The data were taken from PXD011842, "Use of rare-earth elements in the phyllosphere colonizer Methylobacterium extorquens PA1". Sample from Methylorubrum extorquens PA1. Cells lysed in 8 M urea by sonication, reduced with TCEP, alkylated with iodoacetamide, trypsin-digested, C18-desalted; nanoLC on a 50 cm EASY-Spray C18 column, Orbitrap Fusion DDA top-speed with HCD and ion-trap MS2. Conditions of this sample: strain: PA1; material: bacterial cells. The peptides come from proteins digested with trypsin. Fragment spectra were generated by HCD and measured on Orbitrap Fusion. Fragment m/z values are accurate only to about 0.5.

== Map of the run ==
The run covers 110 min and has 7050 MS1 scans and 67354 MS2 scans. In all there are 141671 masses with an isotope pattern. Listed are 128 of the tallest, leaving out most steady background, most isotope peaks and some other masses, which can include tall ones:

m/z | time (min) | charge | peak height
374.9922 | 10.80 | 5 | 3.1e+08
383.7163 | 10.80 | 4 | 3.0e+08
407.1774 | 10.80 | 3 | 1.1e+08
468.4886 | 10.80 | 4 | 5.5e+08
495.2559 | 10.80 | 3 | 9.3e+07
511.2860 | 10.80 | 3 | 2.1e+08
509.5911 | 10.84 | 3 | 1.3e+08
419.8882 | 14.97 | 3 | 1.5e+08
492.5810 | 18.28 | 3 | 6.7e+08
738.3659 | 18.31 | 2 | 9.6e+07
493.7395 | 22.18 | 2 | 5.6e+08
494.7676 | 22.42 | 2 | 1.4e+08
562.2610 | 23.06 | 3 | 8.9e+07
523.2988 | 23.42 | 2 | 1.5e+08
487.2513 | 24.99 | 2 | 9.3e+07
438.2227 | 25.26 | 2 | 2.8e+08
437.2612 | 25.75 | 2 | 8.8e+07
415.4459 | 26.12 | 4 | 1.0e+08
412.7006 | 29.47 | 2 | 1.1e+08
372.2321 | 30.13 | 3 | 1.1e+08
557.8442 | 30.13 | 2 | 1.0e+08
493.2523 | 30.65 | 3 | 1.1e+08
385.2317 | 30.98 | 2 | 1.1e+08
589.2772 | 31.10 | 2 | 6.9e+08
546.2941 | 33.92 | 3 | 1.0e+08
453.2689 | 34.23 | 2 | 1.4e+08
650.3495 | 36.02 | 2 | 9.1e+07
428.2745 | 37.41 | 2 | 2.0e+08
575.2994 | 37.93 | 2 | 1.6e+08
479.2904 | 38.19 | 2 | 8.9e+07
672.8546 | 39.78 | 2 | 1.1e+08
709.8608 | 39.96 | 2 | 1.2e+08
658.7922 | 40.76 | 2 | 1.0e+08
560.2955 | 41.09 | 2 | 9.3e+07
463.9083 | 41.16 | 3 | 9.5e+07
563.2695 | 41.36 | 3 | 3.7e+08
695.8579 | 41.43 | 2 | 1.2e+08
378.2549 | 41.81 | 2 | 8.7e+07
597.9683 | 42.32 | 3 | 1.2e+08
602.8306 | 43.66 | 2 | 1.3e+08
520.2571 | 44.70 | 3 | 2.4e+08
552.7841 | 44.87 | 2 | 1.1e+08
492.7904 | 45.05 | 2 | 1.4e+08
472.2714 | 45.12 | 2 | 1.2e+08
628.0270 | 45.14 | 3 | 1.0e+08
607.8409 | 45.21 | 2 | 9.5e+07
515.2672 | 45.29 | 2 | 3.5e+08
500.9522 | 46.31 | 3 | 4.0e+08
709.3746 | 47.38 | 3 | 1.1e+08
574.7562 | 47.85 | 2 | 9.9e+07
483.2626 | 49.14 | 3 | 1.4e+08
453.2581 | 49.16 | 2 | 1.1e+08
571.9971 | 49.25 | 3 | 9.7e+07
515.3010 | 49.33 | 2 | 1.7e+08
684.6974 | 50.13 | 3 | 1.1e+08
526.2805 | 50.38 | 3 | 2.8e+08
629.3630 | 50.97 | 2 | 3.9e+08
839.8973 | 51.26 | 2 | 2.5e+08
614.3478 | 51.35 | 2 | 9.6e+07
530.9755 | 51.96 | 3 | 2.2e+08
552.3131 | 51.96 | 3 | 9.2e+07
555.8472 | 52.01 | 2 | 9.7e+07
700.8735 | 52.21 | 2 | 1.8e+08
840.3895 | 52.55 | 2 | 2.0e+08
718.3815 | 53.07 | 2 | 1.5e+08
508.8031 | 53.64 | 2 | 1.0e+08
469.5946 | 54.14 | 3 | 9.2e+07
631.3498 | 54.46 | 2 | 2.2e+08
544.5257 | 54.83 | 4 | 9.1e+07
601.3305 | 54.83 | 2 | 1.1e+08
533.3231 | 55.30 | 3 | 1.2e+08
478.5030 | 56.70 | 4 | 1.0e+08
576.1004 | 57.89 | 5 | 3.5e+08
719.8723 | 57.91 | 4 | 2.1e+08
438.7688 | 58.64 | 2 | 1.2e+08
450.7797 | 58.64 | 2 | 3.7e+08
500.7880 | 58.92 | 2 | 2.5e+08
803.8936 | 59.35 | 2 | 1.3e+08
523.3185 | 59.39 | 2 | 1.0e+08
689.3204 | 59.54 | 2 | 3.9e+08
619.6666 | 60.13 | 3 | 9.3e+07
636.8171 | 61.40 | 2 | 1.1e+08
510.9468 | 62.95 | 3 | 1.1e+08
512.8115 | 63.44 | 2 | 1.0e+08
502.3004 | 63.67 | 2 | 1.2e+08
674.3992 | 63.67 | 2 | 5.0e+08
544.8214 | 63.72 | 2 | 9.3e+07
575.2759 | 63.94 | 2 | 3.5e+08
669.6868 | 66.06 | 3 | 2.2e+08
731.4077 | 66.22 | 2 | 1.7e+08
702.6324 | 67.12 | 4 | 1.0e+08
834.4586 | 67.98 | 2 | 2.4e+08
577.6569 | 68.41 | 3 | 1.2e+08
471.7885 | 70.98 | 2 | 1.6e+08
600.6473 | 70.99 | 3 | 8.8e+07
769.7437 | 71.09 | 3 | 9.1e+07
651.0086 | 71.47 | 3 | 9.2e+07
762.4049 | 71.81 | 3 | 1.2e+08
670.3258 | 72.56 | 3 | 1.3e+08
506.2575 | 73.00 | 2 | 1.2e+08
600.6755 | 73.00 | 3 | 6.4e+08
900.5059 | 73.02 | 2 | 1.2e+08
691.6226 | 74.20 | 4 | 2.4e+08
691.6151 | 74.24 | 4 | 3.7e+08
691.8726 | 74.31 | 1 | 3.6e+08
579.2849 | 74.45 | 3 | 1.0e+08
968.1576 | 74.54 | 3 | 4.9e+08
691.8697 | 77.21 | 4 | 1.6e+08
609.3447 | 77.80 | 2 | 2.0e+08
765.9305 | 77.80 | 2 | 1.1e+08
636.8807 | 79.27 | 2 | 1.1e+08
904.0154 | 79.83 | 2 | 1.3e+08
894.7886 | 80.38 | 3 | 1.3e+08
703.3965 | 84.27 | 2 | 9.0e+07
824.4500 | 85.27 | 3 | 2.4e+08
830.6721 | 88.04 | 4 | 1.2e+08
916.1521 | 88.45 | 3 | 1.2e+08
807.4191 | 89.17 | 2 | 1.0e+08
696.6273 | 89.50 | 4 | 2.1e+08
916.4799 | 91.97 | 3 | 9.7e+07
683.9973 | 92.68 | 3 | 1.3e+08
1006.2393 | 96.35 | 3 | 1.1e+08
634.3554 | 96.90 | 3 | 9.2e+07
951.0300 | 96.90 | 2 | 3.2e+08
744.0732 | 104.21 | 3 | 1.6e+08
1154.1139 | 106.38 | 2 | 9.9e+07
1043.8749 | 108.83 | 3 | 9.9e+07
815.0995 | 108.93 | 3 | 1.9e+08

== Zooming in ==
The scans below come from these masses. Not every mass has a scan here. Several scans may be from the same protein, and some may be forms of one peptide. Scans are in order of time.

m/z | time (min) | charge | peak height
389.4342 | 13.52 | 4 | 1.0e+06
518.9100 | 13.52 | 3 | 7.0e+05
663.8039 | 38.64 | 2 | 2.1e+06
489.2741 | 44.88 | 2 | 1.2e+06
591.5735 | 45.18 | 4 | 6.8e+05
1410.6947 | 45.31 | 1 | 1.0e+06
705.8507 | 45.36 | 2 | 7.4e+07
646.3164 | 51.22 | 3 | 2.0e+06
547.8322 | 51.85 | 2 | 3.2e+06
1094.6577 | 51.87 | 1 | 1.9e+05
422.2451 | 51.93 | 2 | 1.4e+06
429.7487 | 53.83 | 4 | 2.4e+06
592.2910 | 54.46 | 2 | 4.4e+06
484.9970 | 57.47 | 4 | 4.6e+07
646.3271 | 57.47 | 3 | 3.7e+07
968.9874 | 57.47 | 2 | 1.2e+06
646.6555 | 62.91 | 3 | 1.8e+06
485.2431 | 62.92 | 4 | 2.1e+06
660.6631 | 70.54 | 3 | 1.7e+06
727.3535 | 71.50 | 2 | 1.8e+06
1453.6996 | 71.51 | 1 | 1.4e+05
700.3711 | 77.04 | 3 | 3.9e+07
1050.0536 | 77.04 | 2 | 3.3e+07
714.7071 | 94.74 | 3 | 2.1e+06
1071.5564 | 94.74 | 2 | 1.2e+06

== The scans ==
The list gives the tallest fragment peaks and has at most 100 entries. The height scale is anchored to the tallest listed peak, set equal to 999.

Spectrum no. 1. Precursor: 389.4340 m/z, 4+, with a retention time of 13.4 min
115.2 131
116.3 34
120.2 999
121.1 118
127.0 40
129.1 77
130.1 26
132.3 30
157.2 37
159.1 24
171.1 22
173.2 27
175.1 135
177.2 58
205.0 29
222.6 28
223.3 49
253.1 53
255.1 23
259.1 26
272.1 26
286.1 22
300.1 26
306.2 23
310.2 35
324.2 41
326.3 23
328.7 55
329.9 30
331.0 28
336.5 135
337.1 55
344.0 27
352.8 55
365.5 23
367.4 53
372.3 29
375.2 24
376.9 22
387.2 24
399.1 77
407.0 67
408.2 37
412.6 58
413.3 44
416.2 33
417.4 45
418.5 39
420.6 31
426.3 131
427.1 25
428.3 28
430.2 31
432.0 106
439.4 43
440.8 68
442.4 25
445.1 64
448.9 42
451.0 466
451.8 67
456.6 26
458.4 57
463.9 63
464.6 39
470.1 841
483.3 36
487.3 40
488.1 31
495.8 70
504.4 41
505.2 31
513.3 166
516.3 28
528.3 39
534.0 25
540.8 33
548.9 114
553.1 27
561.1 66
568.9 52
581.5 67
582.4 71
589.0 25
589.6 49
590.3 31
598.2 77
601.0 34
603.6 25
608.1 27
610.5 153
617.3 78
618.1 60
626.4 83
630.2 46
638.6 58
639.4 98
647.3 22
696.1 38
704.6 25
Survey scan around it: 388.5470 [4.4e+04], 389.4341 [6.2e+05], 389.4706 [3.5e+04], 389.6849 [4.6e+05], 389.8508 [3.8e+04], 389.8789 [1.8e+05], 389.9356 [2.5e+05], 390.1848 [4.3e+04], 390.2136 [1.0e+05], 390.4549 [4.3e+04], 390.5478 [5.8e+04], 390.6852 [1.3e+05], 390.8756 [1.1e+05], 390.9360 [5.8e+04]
Suggested sequence: FGGGGGDRFGGGSRDR 98%
From: Putative transcriptional regulator, cold shock protein (TK0001_2794, A0A1P8QSU0, Methylorubrum extorquens)
Fragment matches:
mz,ion
175.1,y1+
336.5,y9+++
432.0,y13+++
451.0,y14+++
470.1,y15+++
205.0,b2+
426.3,y8++ or b9++
120.2,immonium F

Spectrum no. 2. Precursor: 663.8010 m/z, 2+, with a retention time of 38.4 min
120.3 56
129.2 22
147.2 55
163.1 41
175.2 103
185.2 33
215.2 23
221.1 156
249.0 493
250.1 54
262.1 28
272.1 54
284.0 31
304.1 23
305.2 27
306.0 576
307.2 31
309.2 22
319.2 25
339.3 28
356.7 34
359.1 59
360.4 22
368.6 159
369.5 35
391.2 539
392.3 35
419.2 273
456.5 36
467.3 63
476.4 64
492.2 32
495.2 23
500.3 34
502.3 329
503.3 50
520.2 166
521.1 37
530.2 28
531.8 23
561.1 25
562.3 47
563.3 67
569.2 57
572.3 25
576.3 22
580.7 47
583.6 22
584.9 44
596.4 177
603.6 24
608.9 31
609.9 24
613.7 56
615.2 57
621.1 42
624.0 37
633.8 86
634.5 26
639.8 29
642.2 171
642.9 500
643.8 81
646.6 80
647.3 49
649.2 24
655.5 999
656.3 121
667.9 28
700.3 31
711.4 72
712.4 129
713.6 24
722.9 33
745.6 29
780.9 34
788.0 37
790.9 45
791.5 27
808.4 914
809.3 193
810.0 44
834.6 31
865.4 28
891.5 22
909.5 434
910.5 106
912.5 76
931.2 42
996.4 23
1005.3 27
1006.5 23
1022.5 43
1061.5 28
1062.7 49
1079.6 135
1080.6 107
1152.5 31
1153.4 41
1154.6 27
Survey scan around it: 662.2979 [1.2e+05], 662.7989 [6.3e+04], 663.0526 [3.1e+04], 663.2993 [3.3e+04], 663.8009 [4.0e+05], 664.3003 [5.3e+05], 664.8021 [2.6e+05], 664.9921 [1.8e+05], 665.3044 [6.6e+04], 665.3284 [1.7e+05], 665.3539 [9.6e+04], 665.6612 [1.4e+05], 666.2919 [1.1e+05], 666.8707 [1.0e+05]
Suggested sequence: [Carbamyl]-FGGGGGDRFGGGSR 90%
From: Putative transcriptional regulator, cold shock protein (TK0001_2794, A0A1P8QSU0, Methylorubrum extorquens)
Fragment matches:
mz,ion
175.2,y1+
262.1,y2+
319.2,y3+
368.6,y7++
1022.5,y11+
1079.6,y12+
305.2,b3+
419.2,b5+
1152.5,b13+
1061.5,y12-H2O+
163.1,a1+
391.2,a5+
1080.6,y12+ M+1

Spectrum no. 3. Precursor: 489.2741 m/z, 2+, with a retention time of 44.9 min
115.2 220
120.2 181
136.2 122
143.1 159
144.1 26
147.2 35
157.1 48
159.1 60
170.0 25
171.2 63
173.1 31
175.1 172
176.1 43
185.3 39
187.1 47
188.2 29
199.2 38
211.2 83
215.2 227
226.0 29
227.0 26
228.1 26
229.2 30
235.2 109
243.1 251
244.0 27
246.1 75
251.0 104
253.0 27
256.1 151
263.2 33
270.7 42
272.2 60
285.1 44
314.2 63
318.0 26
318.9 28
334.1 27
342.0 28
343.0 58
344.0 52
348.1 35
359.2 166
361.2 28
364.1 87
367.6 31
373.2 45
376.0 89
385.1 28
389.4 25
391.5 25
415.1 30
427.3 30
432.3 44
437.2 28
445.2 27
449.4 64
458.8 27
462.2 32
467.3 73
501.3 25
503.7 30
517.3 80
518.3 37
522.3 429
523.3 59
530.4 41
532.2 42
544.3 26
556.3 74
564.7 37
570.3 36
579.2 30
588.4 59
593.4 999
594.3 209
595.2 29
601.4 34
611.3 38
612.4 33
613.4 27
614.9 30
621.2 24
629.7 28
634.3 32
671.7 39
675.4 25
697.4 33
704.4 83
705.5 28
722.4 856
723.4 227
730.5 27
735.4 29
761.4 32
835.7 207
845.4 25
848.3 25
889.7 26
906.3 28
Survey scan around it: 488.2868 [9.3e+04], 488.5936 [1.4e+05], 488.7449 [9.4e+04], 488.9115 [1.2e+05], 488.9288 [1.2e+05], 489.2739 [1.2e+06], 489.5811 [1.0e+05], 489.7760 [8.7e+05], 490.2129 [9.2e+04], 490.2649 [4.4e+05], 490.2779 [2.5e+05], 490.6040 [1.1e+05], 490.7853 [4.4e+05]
Suggested sequence: AAIEAYIAR 99%
From: Putative protease (TK0001_2476, A0A2N9AP08, Methylorubrum extorquens)
Fragment matches:
mz,ion
175.1,y1+
246.1,y2+
359.2,y3+
522.3,y4+
593.4,y5+
722.4,y6+
835.7,y7+
143.1,b2+
256.1,b3+
385.1,b4+
157.1,y1-H2O+
601.4,b6-H2O+
115.2,a2+
704.4,a7+ or y6-H2O+
136.2,immonium Y
523.3,y4+ M+1
594.3,y5+ M+1
723.4,y6+ M+1

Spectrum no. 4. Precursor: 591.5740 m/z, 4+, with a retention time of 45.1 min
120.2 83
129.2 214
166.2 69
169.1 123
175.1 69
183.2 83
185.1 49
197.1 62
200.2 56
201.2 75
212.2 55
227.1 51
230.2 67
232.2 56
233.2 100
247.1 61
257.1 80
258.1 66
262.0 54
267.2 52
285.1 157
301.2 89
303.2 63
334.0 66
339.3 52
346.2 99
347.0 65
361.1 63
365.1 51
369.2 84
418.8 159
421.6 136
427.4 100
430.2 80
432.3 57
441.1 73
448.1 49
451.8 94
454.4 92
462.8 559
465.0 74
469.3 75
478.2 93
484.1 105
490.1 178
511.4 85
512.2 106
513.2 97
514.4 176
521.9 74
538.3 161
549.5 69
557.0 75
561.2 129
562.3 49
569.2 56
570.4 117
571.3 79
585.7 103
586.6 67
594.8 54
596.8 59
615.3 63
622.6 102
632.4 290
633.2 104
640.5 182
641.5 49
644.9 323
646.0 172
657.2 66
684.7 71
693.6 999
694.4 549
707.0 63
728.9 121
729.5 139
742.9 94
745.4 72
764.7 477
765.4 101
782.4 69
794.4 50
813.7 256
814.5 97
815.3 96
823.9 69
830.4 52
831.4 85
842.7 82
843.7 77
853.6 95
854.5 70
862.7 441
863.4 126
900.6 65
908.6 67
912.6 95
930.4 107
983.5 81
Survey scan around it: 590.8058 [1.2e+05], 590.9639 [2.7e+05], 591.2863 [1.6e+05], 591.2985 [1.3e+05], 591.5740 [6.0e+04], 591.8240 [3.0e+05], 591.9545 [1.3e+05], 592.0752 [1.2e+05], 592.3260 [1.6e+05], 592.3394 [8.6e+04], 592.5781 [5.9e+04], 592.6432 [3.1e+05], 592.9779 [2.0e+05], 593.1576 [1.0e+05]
Suggested sequence: HFGGLKPVAAPPAVAGVYGGGERR 99%
From: Putative protease (TK0001_2476, A0A2N9AP08, Methylorubrum extorquens)
Fragment matches:
mz,ion
175.1,y1+
794.4,y7+
511.4,y10++
644.9,y13++
693.6,y14++
462.8,y14+++
728.9,y15++
764.7,y16++
862.7,y18++
983.5,y20++
742.9,y23+++
285.1,b2+
512.2,b5+
640.5,b6+
369.2,b7++
418.8,b8++
454.4,b9++
490.1,b10++
538.3,b11++
622.6,b13++
267.2,b2-H2O+
257.1,a2+ or b5++
120.2,immonium F
641.5,b6+ M+1

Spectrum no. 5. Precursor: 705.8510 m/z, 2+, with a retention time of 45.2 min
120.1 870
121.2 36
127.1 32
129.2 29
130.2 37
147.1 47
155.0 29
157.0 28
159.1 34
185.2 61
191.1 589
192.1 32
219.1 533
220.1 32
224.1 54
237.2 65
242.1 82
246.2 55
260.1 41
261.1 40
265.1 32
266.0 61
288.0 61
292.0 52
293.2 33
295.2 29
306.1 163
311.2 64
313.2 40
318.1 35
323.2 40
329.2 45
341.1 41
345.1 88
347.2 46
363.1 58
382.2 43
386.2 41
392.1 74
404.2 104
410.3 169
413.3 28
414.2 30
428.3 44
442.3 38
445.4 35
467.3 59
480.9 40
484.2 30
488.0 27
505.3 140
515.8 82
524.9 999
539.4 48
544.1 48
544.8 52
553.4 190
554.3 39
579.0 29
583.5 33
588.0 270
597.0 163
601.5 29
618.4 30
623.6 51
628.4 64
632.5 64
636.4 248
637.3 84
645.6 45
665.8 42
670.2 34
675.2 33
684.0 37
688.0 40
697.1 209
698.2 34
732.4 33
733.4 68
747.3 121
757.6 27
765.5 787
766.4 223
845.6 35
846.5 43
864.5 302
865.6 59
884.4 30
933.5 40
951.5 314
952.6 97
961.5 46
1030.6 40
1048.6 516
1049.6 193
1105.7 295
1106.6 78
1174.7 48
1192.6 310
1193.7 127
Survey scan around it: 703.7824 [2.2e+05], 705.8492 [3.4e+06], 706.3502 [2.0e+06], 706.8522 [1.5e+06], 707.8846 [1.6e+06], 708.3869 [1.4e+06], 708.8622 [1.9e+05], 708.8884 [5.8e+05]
Suggested sequence: FASGPSVEMTGTVK 99%
From: Putative transcriptional regulator, cold shock protein (TK0001_2794, A0A1P8QSU0, Methylorubrum extorquens)
Fragment matches:
mz,ion
147.1,y1+
246.2,y2+
347.2,y3+
404.2,y4+
505.3,y5+
636.4,y6+
765.5,y7+
864.5,y8+
951.5,y9+
1048.6,y10+
524.9,y10++
1105.7,y11+
553.4,y11++
1192.6,y12+
597.0,y12++
219.1,b2+
306.1,b3+
363.1,b4+
129.2,y1-H2O+
130.2,y1-NH3+
386.2,y4-H2O+
846.5,y8-H2O+
933.5,y9-H2O+
1030.6,y10-H2O+
515.8,y10-H2O++
1174.7,y12-H2O+
588.0,y12-H2O++
345.1,b4-H2O+
442.3,b5-H2O+
628.4,b7-H2O+
191.1,a2+
747.3,y7-H2O+ or a8+
697.1,parent-H2O++
637.3,y6+ M+1
766.4,y7+ M+1
865.6,y8+ M+1
952.6,y9+ M+1
1049.6,y10+ M+1
1106.6,y11+ M+1
1193.7,y12+ M+1

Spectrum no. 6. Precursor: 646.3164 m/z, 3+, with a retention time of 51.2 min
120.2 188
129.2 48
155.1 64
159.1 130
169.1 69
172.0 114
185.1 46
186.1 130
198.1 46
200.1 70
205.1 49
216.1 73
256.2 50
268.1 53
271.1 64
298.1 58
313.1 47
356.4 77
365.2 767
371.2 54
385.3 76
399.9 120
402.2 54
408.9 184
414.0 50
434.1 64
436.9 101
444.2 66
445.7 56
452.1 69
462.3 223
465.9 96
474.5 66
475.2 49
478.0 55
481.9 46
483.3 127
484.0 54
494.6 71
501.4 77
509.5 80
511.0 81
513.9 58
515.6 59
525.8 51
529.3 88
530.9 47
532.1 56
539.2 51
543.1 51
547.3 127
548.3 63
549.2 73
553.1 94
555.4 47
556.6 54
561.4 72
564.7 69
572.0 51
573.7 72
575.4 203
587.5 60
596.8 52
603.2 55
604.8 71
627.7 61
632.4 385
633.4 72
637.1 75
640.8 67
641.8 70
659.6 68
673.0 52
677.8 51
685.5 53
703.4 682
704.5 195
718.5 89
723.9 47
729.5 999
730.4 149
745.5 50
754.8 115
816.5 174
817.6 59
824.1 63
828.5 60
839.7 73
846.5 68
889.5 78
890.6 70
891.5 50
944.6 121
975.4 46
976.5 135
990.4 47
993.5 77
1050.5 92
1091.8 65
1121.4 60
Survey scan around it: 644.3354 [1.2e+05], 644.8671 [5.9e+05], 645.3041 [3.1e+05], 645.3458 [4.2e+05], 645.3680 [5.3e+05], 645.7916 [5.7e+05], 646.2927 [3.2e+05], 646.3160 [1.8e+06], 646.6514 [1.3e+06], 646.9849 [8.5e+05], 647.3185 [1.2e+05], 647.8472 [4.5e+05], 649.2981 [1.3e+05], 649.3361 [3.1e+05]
Suggested sequence: MNQHFSTFGASPGLTVSR 99%
From: Putative protease (TK0001_2476, A0A2N9AP08, Methylorubrum extorquens)
Fragment matches:
mz,ion
462.3,y4+
575.4,y5+
632.4,y6+
729.5,y7+
365.2,y7++
816.5,y8+
408.9,y8++
944.6,y10+
993.5,b8+
1050.5,b9+
525.8,b9++
604.8,b11++
975.4,b8-H2O+
976.5,b8-NH3+
483.3,a4+
120.2,immonium F
633.4,y6+ M+1
730.4,y7+ M+1
817.6,y8+ M+1

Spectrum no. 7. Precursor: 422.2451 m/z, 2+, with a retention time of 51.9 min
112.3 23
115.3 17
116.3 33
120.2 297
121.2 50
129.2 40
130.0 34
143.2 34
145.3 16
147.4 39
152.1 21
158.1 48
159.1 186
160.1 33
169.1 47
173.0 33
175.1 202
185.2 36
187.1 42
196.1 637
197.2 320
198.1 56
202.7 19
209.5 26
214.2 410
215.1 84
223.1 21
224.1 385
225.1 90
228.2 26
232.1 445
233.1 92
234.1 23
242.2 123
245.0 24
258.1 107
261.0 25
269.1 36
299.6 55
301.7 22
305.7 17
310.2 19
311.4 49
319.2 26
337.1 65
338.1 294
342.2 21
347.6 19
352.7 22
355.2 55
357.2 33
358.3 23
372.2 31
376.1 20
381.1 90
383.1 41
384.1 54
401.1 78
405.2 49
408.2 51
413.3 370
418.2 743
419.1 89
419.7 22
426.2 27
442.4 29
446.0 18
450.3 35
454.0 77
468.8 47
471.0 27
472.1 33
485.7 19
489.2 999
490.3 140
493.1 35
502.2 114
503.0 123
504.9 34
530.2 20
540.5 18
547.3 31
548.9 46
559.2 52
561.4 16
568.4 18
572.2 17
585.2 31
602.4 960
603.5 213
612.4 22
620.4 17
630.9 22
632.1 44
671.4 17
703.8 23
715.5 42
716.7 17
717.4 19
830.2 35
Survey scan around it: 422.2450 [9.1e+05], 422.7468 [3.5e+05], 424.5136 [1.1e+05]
Suggested sequence: QLLAWGR 99%
From: Putative protease (TK0001_2476, A0A2N9AP08, Methylorubrum extorquens)
Fragment matches:
mz,ion
175.1,y1+
232.1,y2+
418.2,y3+
489.2,y4+
602.4,y5+
242.2,b2+
355.2,b3+
426.2,b4+
612.4,b5+
158.1,y1-NH3+
401.1,y3-NH3+
224.1,b2-H2O+
338.1,b3-NH3+
408.2,b4-H2O+
214.2,a2+
413.3,parent-H2O++
159.1,immonium W
419.1,y3+ M+1
490.3,y4+ M+1
603.5,y5+ M+1

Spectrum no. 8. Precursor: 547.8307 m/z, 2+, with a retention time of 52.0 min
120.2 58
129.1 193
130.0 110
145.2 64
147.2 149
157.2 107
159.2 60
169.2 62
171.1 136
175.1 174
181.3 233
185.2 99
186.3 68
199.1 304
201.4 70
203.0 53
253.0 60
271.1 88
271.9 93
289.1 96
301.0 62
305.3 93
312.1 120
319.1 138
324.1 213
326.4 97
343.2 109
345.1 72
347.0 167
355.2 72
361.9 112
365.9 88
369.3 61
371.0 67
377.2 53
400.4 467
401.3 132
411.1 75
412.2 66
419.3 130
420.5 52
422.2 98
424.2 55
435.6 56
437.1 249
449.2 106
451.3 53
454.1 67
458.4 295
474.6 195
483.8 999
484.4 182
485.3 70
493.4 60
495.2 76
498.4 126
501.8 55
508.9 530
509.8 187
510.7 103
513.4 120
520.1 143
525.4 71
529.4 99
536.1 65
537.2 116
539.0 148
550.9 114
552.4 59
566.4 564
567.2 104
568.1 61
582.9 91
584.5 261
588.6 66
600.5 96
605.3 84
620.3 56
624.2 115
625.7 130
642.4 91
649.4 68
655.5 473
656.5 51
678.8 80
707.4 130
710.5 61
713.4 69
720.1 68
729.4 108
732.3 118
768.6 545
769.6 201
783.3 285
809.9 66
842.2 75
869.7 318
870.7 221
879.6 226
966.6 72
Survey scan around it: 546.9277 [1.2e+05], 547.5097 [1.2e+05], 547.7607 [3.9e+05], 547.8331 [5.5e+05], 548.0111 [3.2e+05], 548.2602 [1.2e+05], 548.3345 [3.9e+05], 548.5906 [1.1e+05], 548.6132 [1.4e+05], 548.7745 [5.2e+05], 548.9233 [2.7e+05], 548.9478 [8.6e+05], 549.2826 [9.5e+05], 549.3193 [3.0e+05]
Suggested sequence: GAPTLAAIGPVK 99%
From: Putative protease (TK0001_2476, A0A2N9AP08, Methylorubrum extorquens)
Fragment matches:
mz,ion
147.2,y1+
343.2,y3+
400.4,y4+
513.4,y5+
584.5,y6+
655.5,y7+
768.6,y8+
869.7,y9+
435.6,y9++
483.8,y10++
129.1,b2+
493.4,b6-H2O+
539.0,parent-H2O++
401.3,y4+ M+1
656.5,y7+ M+1
769.6,y8+ M+1
870.7,y9+ M+1

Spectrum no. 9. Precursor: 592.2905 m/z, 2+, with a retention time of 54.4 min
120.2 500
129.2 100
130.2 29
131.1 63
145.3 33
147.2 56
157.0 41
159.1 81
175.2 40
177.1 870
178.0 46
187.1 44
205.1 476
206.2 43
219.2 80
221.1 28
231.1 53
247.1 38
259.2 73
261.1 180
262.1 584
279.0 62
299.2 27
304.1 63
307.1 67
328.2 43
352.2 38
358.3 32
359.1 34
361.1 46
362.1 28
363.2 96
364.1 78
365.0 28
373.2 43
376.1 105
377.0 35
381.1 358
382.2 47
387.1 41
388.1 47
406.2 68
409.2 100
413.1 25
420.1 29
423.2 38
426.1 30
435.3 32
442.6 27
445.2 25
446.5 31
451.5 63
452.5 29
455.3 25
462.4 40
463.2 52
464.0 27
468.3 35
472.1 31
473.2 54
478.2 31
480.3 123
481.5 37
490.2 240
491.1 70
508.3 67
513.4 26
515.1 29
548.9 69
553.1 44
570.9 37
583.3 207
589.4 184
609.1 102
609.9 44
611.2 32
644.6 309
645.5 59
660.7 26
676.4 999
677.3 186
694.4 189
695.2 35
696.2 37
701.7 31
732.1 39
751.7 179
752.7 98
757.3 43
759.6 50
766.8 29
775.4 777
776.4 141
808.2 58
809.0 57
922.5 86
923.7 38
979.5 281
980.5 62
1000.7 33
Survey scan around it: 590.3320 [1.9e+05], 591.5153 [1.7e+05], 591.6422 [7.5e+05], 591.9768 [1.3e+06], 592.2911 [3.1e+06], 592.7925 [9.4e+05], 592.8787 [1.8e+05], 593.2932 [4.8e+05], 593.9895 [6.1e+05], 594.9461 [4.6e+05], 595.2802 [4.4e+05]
Suggested sequence: GFGFVSVNDGGK 99%
From: Putative transcriptional regulator, cold shock protein (TK0001_2794, A0A1P8QSU0, Methylorubrum extorquens)
Fragment matches:
mz,ion
147.2,y1+
261.1,y3+
376.1,y4+
589.4,y6+
676.4,y7+
775.4,y8+
922.5,y9+
979.5,y10+
205.1,b2+
262.1,b3+
409.2,b4+
508.3,b5+
694.4,b7+
129.2,y1-H2O+
473.2,y5-NH3+
177.1,a2+
381.1,a4+
480.3,a5+
490.2,y5+ or b5-H2O+
583.3,parent-H2O++
120.2,immonium F
377.0,y4+ M+1
677.3,y7+ M+1
695.2,b7+ M+1
776.4,y8+ M+1
923.7,y9+ M+1

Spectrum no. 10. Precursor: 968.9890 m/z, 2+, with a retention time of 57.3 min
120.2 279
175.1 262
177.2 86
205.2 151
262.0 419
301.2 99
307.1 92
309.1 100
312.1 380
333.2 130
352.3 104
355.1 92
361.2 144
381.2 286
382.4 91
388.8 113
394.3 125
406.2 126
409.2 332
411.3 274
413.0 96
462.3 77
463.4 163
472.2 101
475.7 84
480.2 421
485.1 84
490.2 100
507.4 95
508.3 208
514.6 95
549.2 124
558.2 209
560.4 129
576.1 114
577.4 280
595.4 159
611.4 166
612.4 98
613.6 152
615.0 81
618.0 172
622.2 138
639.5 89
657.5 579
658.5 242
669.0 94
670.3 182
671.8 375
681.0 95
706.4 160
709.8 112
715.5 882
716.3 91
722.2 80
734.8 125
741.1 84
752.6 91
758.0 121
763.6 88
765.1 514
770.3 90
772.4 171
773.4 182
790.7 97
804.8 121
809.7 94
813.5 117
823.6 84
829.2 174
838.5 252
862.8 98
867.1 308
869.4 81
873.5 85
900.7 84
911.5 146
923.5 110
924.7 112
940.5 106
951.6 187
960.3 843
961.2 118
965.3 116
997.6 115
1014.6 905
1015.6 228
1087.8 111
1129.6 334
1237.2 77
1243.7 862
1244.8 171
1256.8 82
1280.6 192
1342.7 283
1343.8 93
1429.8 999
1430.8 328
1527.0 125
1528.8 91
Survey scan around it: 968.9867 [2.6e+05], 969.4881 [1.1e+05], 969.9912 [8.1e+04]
Relative to scan 9, the neutral mass is about 753.40 Da heavier. Shared peaks include that scan's b2+, b3+, b4+ and b5+. Shifted by that mass: that scan's y3+ to 1014.6 (y9+ here), y4+ to 1129.6 (y10+ here), y6+ to 1342.7 (y12+ here), y7+ to 1429.8 (y13+ here), y8+ to 1528.8 (y14+ here).
Suggested sequence: GFGFVSVNDGGKDVFVHR 99%
From: Putative transcriptional regulator, cold shock protein (TK0001_2794, A0A1P8QSU0, Methylorubrum extorquens)
Fragment matches:
mz,ion
175.1,y1+
312.1,y2+
411.3,y3+
558.2,y4+
657.5,y5+
772.4,y6+
1014.6,y9+
1129.6,y10+
1243.7,y11+
1342.7,y12+
671.8,y12++
1429.8,y13+
715.5,y13++
1528.8,y14+
765.1,y14++
838.5,y15++
867.1,y16++
205.2,b2+
262.0,b3+
409.2,b4+
508.3,b5+
595.4,b6+
923.5,b9+
462.3,b9++
1280.6,b13+
394.3,y3-NH3+
490.2,b5-H2O+
577.4,b6-H2O+
177.2,a2+
381.2,a4+
480.2,a5+
940.5,y8-NH3+ or y17++
960.3,parent-H2O++
120.2,immonium F
658.5,y5+ M+1
1015.6,y9+ M+1
1244.8,y11+ M+1
1343.8,y12+ M+1
1430.8,y13+ M+1

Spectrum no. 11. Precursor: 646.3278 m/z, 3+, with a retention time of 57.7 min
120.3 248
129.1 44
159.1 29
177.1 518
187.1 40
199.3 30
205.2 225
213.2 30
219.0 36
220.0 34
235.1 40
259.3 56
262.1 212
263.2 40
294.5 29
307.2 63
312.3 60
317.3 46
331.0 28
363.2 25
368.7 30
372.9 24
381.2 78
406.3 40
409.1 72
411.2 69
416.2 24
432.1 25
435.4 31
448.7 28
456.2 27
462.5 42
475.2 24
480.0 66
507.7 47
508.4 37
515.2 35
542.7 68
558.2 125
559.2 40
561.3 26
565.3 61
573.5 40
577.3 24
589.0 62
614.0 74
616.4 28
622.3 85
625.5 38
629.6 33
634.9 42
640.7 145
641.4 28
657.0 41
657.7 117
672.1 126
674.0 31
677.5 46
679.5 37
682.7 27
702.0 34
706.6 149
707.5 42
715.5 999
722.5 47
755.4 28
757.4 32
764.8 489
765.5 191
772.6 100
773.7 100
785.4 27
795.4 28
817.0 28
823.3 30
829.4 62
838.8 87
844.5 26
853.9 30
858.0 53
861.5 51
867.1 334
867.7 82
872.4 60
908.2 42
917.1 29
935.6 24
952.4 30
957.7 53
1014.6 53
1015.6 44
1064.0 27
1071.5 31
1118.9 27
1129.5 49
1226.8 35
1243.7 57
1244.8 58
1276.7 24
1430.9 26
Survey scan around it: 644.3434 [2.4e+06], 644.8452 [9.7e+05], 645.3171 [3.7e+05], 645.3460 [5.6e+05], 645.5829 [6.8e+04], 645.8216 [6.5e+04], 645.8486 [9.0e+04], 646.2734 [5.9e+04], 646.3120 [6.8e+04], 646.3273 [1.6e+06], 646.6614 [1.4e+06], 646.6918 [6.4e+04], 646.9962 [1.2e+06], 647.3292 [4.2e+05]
Same neutral mass as scan 10, at another charge and at about the same time. Shared peaks include that scan's y9+, y10+, y11+, y12++, y13++, y14++, y15++ and y16++.
Suggested sequence: GFGFVSVNDGGKDVFVHR 99%
From: Putative transcriptional regulator, cold shock protein (TK0001_2794, A0A1P8QSU0, Methylorubrum extorquens)
Fragment matches:
mz,ion
312.3,y2+
411.2,y3+
558.2,y4+
657.7,y5+
772.6,y6+
957.7,y8+
1014.6,y9+
1129.5,y10+
565.3,y10++
1243.7,y11+
622.3,y11++
672.1,y12++
715.5,y13++
764.8,y14++
838.8,y15++
867.1,y16++
205.2,b2+
262.1,b3+
409.1,b4+
706.6,y13-H2O++
187.1,b2-H2O+
177.1,a2+
120.3,immonium F
559.2,y4+ M+1

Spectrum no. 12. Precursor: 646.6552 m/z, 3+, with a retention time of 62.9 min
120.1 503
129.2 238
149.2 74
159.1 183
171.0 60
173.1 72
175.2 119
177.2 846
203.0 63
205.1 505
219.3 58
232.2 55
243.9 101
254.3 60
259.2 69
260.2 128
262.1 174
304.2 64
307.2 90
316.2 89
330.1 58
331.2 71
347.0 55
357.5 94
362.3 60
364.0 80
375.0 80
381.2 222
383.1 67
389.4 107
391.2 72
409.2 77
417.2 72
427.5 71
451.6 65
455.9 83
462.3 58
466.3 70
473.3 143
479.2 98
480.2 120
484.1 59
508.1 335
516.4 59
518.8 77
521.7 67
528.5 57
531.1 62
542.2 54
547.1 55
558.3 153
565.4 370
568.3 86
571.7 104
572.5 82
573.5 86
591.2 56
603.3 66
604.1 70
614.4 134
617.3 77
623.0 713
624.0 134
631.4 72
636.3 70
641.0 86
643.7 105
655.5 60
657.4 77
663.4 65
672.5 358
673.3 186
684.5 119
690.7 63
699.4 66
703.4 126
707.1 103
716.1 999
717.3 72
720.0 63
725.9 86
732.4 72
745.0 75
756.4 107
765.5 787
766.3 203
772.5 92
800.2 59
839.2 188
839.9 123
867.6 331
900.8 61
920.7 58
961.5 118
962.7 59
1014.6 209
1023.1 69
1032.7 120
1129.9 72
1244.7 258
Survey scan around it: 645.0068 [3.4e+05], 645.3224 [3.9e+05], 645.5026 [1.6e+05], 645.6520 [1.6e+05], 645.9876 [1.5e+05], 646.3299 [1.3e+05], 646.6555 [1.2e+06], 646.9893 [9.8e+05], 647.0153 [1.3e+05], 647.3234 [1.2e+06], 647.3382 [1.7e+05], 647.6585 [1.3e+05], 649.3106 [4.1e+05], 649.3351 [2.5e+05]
Relative to scan 10, the neutral mass is about 0.98 Da heavier. Recurring here: that scan's b3+, b4+, y1+, y4+, y5+, y6+, y9+ and y14++.
Suggested sequence: GFGFVSVN[Deamidated]DGGKDVFVHR 98%
From: Putative transcriptional regulator, cold shock protein (TK0001_2794, A0A1P8QSU0, Methylorubrum extorquens)
Fragment matches:
mz,ion
175.2,y1+
558.3,y4+
657.4,y5+
772.5,y6+
479.2,y8++
1014.6,y9+
508.1,y9++
565.4,y10++
1244.7,y11+
623.0,y11++
672.5,y12++
716.1,y13++
765.5,y14++
839.2,y15++
867.6,y16++
205.1,b2+
262.1,b3+
409.2,b4+
707.1,y13-H2O++
391.2,b4-H2O+
177.2,a2+
381.2,a4+
120.1,immonium F

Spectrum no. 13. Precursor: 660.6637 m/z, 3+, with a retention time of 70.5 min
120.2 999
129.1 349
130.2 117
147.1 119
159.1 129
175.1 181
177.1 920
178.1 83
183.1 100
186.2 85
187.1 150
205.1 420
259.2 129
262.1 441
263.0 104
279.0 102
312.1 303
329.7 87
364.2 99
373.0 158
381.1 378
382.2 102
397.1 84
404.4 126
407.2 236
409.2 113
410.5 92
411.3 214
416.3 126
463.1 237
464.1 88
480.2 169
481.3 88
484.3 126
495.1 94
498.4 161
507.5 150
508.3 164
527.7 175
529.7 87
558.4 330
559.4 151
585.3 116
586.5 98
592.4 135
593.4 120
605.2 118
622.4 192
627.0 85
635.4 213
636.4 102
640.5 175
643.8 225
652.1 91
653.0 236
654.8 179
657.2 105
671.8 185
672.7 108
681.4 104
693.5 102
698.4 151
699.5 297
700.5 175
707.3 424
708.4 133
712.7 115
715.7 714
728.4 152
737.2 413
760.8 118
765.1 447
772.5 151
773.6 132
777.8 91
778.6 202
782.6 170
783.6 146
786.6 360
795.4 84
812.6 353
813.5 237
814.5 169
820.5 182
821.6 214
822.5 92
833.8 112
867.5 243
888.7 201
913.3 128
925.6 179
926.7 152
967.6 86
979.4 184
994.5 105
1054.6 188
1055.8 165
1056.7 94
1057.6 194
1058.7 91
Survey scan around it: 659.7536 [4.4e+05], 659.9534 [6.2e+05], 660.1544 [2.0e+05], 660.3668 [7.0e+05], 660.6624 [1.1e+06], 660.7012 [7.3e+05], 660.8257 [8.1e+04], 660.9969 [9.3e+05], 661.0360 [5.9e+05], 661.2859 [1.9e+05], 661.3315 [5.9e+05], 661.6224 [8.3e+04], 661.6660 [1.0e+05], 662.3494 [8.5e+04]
Compared with scan 10, this peptide measures about 43.01 Da heavier. Recurring here: scan 10's b3+, b4+, b5+, y1+, y2+, y3+, y4+ and y6+. Shifted by that mass, divided by the ion's charge: scan 10's y9+ to 1057.6, y12++ to 693.5, y13++ to 737.2, y14++ to 786.6, y16++ to 888.7.
Suggested sequence: GFGFVSVNDGGK[Carbamyl]DVFVHR 85%; alternatively something else 15%
From: Putative transcriptional regulator, cold shock protein (TK0001_2794, A0A1P8QSU0, Methylorubrum extorquens)
Fragment matches:
mz,ion
175.1,y1+
312.1,y2+
411.3,y3+
558.4,y4+
772.5,y6+
1057.6,y9+
643.8,y11++
693.5,y12++
737.2,y13++
786.6,y14++
888.7,y16++
205.1,b2+
262.1,b3+
409.2,b4+
508.3,b5+
187.1,b2-H2O+
177.1,a2+
120.2,immonium F
559.4,y4+ M+1
1058.7,y9+ M+1

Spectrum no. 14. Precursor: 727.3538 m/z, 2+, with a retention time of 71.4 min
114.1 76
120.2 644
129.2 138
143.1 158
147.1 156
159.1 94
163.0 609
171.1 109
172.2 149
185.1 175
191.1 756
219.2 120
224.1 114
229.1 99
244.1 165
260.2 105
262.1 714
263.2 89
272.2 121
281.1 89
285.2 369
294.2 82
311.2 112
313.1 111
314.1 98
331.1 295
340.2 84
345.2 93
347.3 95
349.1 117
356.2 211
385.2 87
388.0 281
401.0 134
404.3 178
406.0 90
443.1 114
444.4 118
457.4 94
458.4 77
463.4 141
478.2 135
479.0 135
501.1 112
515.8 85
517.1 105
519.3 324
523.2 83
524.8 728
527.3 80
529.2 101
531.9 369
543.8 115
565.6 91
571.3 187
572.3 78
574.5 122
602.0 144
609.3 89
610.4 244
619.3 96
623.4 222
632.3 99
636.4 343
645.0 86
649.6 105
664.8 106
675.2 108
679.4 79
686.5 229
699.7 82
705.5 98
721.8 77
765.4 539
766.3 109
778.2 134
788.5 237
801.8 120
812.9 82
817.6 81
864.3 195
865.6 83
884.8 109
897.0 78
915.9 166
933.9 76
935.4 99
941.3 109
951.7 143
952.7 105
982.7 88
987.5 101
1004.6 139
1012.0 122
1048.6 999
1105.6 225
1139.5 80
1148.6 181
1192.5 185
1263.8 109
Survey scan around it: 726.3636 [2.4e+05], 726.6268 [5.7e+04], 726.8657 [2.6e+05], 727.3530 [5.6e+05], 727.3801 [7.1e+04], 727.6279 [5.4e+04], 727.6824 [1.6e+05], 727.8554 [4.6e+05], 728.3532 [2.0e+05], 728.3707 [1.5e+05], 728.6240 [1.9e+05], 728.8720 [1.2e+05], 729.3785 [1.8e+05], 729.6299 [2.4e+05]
Compared with scan 5, the neutral mass is about 43.01 Da heavier. Recurring here: scan 5's y4+, y6+, y7+, y8+, y10+, y10++, y11+ and y12+. Shifted by that mass: scan 5's b2+ to 262.1, b3+ to 349.1, b4+ to 406.0.
Suggested sequence: [Carbamyl]-FASGPSVEMTGTVK 85%; alternatively something else 15%
From: Putative transcriptional regulator, cold shock protein (TK0001_2794, A0A1P8QSU0, Methylorubrum extorquens)
Fragment matches:
mz,ion
147.1,y1+
347.3,y3+
404.3,y4+
636.4,y6+
765.4,y7+
864.3,y8+
1048.6,y10+
524.8,y10++
1105.6,y11+
1192.5,y12+
1263.8,y13+
632.3,y13++
191.1,b1+
262.1,b2+
349.1,b3+
406.0,b4+
619.3,y6-NH3+
244.1,b2-H2O+
331.1,b3-H2O+
388.0,b4-H2O+
163.0,a1+
120.2,immonium F
766.3,y7+ M+1

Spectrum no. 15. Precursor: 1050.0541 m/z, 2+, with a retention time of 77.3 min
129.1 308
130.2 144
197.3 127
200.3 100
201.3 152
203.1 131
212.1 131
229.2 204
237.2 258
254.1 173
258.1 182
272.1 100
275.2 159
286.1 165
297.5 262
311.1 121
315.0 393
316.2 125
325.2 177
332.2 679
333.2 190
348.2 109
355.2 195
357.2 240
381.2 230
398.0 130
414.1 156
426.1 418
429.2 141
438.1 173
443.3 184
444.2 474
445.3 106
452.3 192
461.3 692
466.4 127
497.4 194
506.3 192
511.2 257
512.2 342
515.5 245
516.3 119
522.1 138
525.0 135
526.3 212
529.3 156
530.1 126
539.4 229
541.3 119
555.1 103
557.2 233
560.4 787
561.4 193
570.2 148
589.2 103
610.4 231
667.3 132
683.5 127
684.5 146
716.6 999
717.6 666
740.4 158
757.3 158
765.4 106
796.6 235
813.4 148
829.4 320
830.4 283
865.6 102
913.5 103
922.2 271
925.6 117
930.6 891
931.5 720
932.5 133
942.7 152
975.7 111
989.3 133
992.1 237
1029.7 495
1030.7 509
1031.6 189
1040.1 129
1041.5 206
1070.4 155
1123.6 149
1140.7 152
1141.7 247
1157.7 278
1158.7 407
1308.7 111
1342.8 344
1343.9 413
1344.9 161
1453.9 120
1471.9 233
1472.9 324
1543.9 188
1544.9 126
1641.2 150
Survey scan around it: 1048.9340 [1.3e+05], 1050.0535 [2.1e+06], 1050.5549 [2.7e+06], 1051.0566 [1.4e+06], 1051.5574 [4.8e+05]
Suggested sequence: AGLDSLAEGQQVTLGVVEGQK 99%
From: Putative transcriptional regulator, cold shock protein (TK0001_2794, A0A1P8QSU0, Methylorubrum extorquens)
Fragment matches:
mz,ion
275.2,y2+
332.2,y3+
461.3,y4+
560.4,y5+
716.6,y7+
829.4,y8+
930.6,y9+
1029.7,y10+
515.5,y10++
1157.7,y11+
1342.8,y13+
1471.9,y14+
129.1,b2+
357.2,b4+
444.2,b5+
557.2,b6+
757.3,b8+
942.7,b10+
1070.4,b11+
258.1,y2-NH3+
443.3,y4-H2O+
913.5,y9-NH3+
1140.7,y11-NH3+
426.1,b5-H2O+
539.4,b6-H2O+
610.4,b7-H2O+
529.3,a6+
445.3,b5+ M+1
561.4,y5+ M+1

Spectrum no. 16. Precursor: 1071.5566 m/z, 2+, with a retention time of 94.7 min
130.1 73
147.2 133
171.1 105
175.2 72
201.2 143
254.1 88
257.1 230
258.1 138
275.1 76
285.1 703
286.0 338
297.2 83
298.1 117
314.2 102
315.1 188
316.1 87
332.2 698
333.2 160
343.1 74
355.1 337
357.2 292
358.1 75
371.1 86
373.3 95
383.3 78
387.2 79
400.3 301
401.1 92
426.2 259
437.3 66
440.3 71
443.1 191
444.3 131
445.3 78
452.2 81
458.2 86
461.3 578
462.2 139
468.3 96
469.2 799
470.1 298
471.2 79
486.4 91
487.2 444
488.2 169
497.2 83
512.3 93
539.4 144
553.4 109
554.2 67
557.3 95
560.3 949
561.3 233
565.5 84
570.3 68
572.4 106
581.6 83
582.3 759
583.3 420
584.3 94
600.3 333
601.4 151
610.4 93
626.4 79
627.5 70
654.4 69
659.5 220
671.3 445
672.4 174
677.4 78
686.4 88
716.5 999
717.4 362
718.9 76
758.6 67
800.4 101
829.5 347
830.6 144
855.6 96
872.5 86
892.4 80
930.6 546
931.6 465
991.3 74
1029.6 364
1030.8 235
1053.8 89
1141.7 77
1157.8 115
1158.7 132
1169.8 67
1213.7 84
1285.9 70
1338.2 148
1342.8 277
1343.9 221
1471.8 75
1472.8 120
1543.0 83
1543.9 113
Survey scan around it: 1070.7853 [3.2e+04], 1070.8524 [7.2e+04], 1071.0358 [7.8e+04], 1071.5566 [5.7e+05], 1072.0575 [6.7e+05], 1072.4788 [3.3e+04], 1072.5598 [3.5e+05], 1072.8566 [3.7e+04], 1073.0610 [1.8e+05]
Relative to scan 15, the neutral mass is about 43.00 Da heavier. Shared peaks include scan 15's y5+, y7+, y8+, y9+, y10+, y11+, y13+ and y14+. Shifted by that mass: scan 15's b4+ to 400.3, b5+ to 487.2, b6+ to 600.3, b8+ to 800.4.
Suggested sequence: [Carbamyl]-AGLDSLAEGQQVTLGVVEGQK 85%; alternatively something else 15%
From: Putative transcriptional regulator, cold shock protein (TK0001_2794, A0A1P8QSU0, Methylorubrum extorquens)
Fragment matches:
mz,ion
147.2,y1+
275.1,y2+
332.2,y3+
461.3,y4+
560.3,y5+
659.5,y6+
716.5,y7+
829.5,y8+
930.6,y9+
1029.6,y10+
1157.8,y11+
1285.9,y12+
1342.8,y13+
1471.8,y14+
285.1,b3+
400.3,b4+
487.2,b5+
600.3,b6+
671.3,b7+
800.4,b8+
130.1,y1-NH3+
314.2,y3-H2O+
315.1,y3-NH3+
469.2,b5-H2O+
582.3,b6-H2O+
654.4,b7-NH3+
572.4,a6+
257.1,a3+ or y2-H2O+
401.1,b4+ M+1
462.2,y4+ M+1
470.1,b5-H2O+ M+1
488.2,b5+ M+1
561.3,y5+ M+1
601.4,b6+ M+1
672.4,b7+ M+1
717.4,y7+ M+1
830.6,y8+ M+1
1030.8,y10+ M+1
1343.9,y13+ M+1

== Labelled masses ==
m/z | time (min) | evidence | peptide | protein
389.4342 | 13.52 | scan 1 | FGGGGGDRFGGGSRDR | Putative transcriptional regulator, cold shock protein (A0A1P8QSU0)
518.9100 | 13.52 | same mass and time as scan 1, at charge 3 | FGGGGGDRFGGGSRDR | Putative transcriptional regulator, cold shock protein (A0A1P8QSU0)
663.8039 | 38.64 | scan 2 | [Carbamyl]-FGGGGGDRFGGGSR | Putative transcriptional regulator, cold shock protein (A0A1P8QSU0)
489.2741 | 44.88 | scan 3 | AAIEAYIAR | Putative protease (A0A2N9AP08)
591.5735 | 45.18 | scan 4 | HFGGLKPVAAPPAVAGVYGGGERR | Putative protease (A0A2N9AP08)
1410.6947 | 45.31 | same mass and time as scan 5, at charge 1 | FASGPSVEMTGTVK | Putative transcriptional regulator, cold shock protein (A0A1P8QSU0)
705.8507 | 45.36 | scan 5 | FASGPSVEMTGTVK | Putative transcriptional regulator, cold shock protein (A0A1P8QSU0)
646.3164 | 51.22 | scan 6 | MNQHFSTFGASPGLTVSR | Putative protease (A0A2N9AP08)
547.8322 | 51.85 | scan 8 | GAPTLAAIGPVK | Putative protease (A0A2N9AP08)
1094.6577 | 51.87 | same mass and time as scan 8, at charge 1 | GAPTLAAIGPVK | Putative protease (A0A2N9AP08)
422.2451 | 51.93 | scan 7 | QLLAWGR | Putative protease (A0A2N9AP08)
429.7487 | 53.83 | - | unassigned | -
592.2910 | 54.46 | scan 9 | GFGFVSVNDGGK | Putative transcriptional regulator, cold shock protein (A0A1P8QSU0)
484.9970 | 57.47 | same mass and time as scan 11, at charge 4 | GFGFVSVNDGGKDVFVHR | Putative transcriptional regulator, cold shock protein (A0A1P8QSU0)
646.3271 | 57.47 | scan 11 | GFGFVSVNDGGKDVFVHR | Putative transcriptional regulator, cold shock protein (A0A1P8QSU0)
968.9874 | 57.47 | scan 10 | GFGFVSVNDGGKDVFVHR | Putative transcriptional regulator, cold shock protein (A0A1P8QSU0)
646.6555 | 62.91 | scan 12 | GFGFVSVN[Deamidated]DGGKDVFVHR | Putative transcriptional regulator, cold shock protein (A0A1P8QSU0)
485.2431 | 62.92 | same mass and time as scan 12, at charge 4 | GFGFVSVN[Deamidated]DGGKDVFVHR | Putative transcriptional regulator, cold shock protein (A0A1P8QSU0)
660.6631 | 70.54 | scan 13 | GFGFVSVNDGGK[Carbamyl]DVFVHR | Putative transcriptional regulator, cold shock protein (A0A1P8QSU0)
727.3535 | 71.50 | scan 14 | [Carbamyl]-FASGPSVEMTGTVK | Putative transcriptional regulator, cold shock protein (A0A1P8QSU0)
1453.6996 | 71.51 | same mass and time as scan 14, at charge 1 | [Carbamyl]-FASGPSVEMTGTVK | Putative transcriptional regulator, cold shock protein (A0A1P8QSU0)
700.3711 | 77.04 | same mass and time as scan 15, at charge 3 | AGLDSLAEGQQVTLGVVEGQK | Putative transcriptional regulator, cold shock protein (A0A1P8QSU0)
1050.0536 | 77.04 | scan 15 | AGLDSLAEGQQVTLGVVEGQK | Putative transcriptional regulator, cold shock protein (A0A1P8QSU0)
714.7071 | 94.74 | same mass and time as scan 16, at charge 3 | [Carbamyl]-AGLDSLAEGQQVTLGVVEGQK | Putative transcriptional regulator, cold shock protein (A0A1P8QSU0)
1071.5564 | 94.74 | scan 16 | [Carbamyl]-AGLDSLAEGQQVTLGVVEGQK | Putative transcriptional regulator, cold shock protein (A0A1P8QSU0)

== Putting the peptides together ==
- Scans 1, 2, 5, 9, 10, 11, 12, 13, 14, 15 and 16: 6 peptides of Putative transcriptional regulator, cold shock protein (TK0001_2794, A0A1P8QSU0, Methylorubrum extorquens). These scans cover residues 176-191, 205-218, 225-242 and 248-268 of its 279 residues.
- Scans 3, 4, 6, 7 and 8: 5 peptides of Putative protease (TK0001_2476, A0A2N9AP08, Methylorubrum extorquens). These scans cover residues 1-18, 181-189, 216-239, 370-376 and 405-416 of its 431 residues.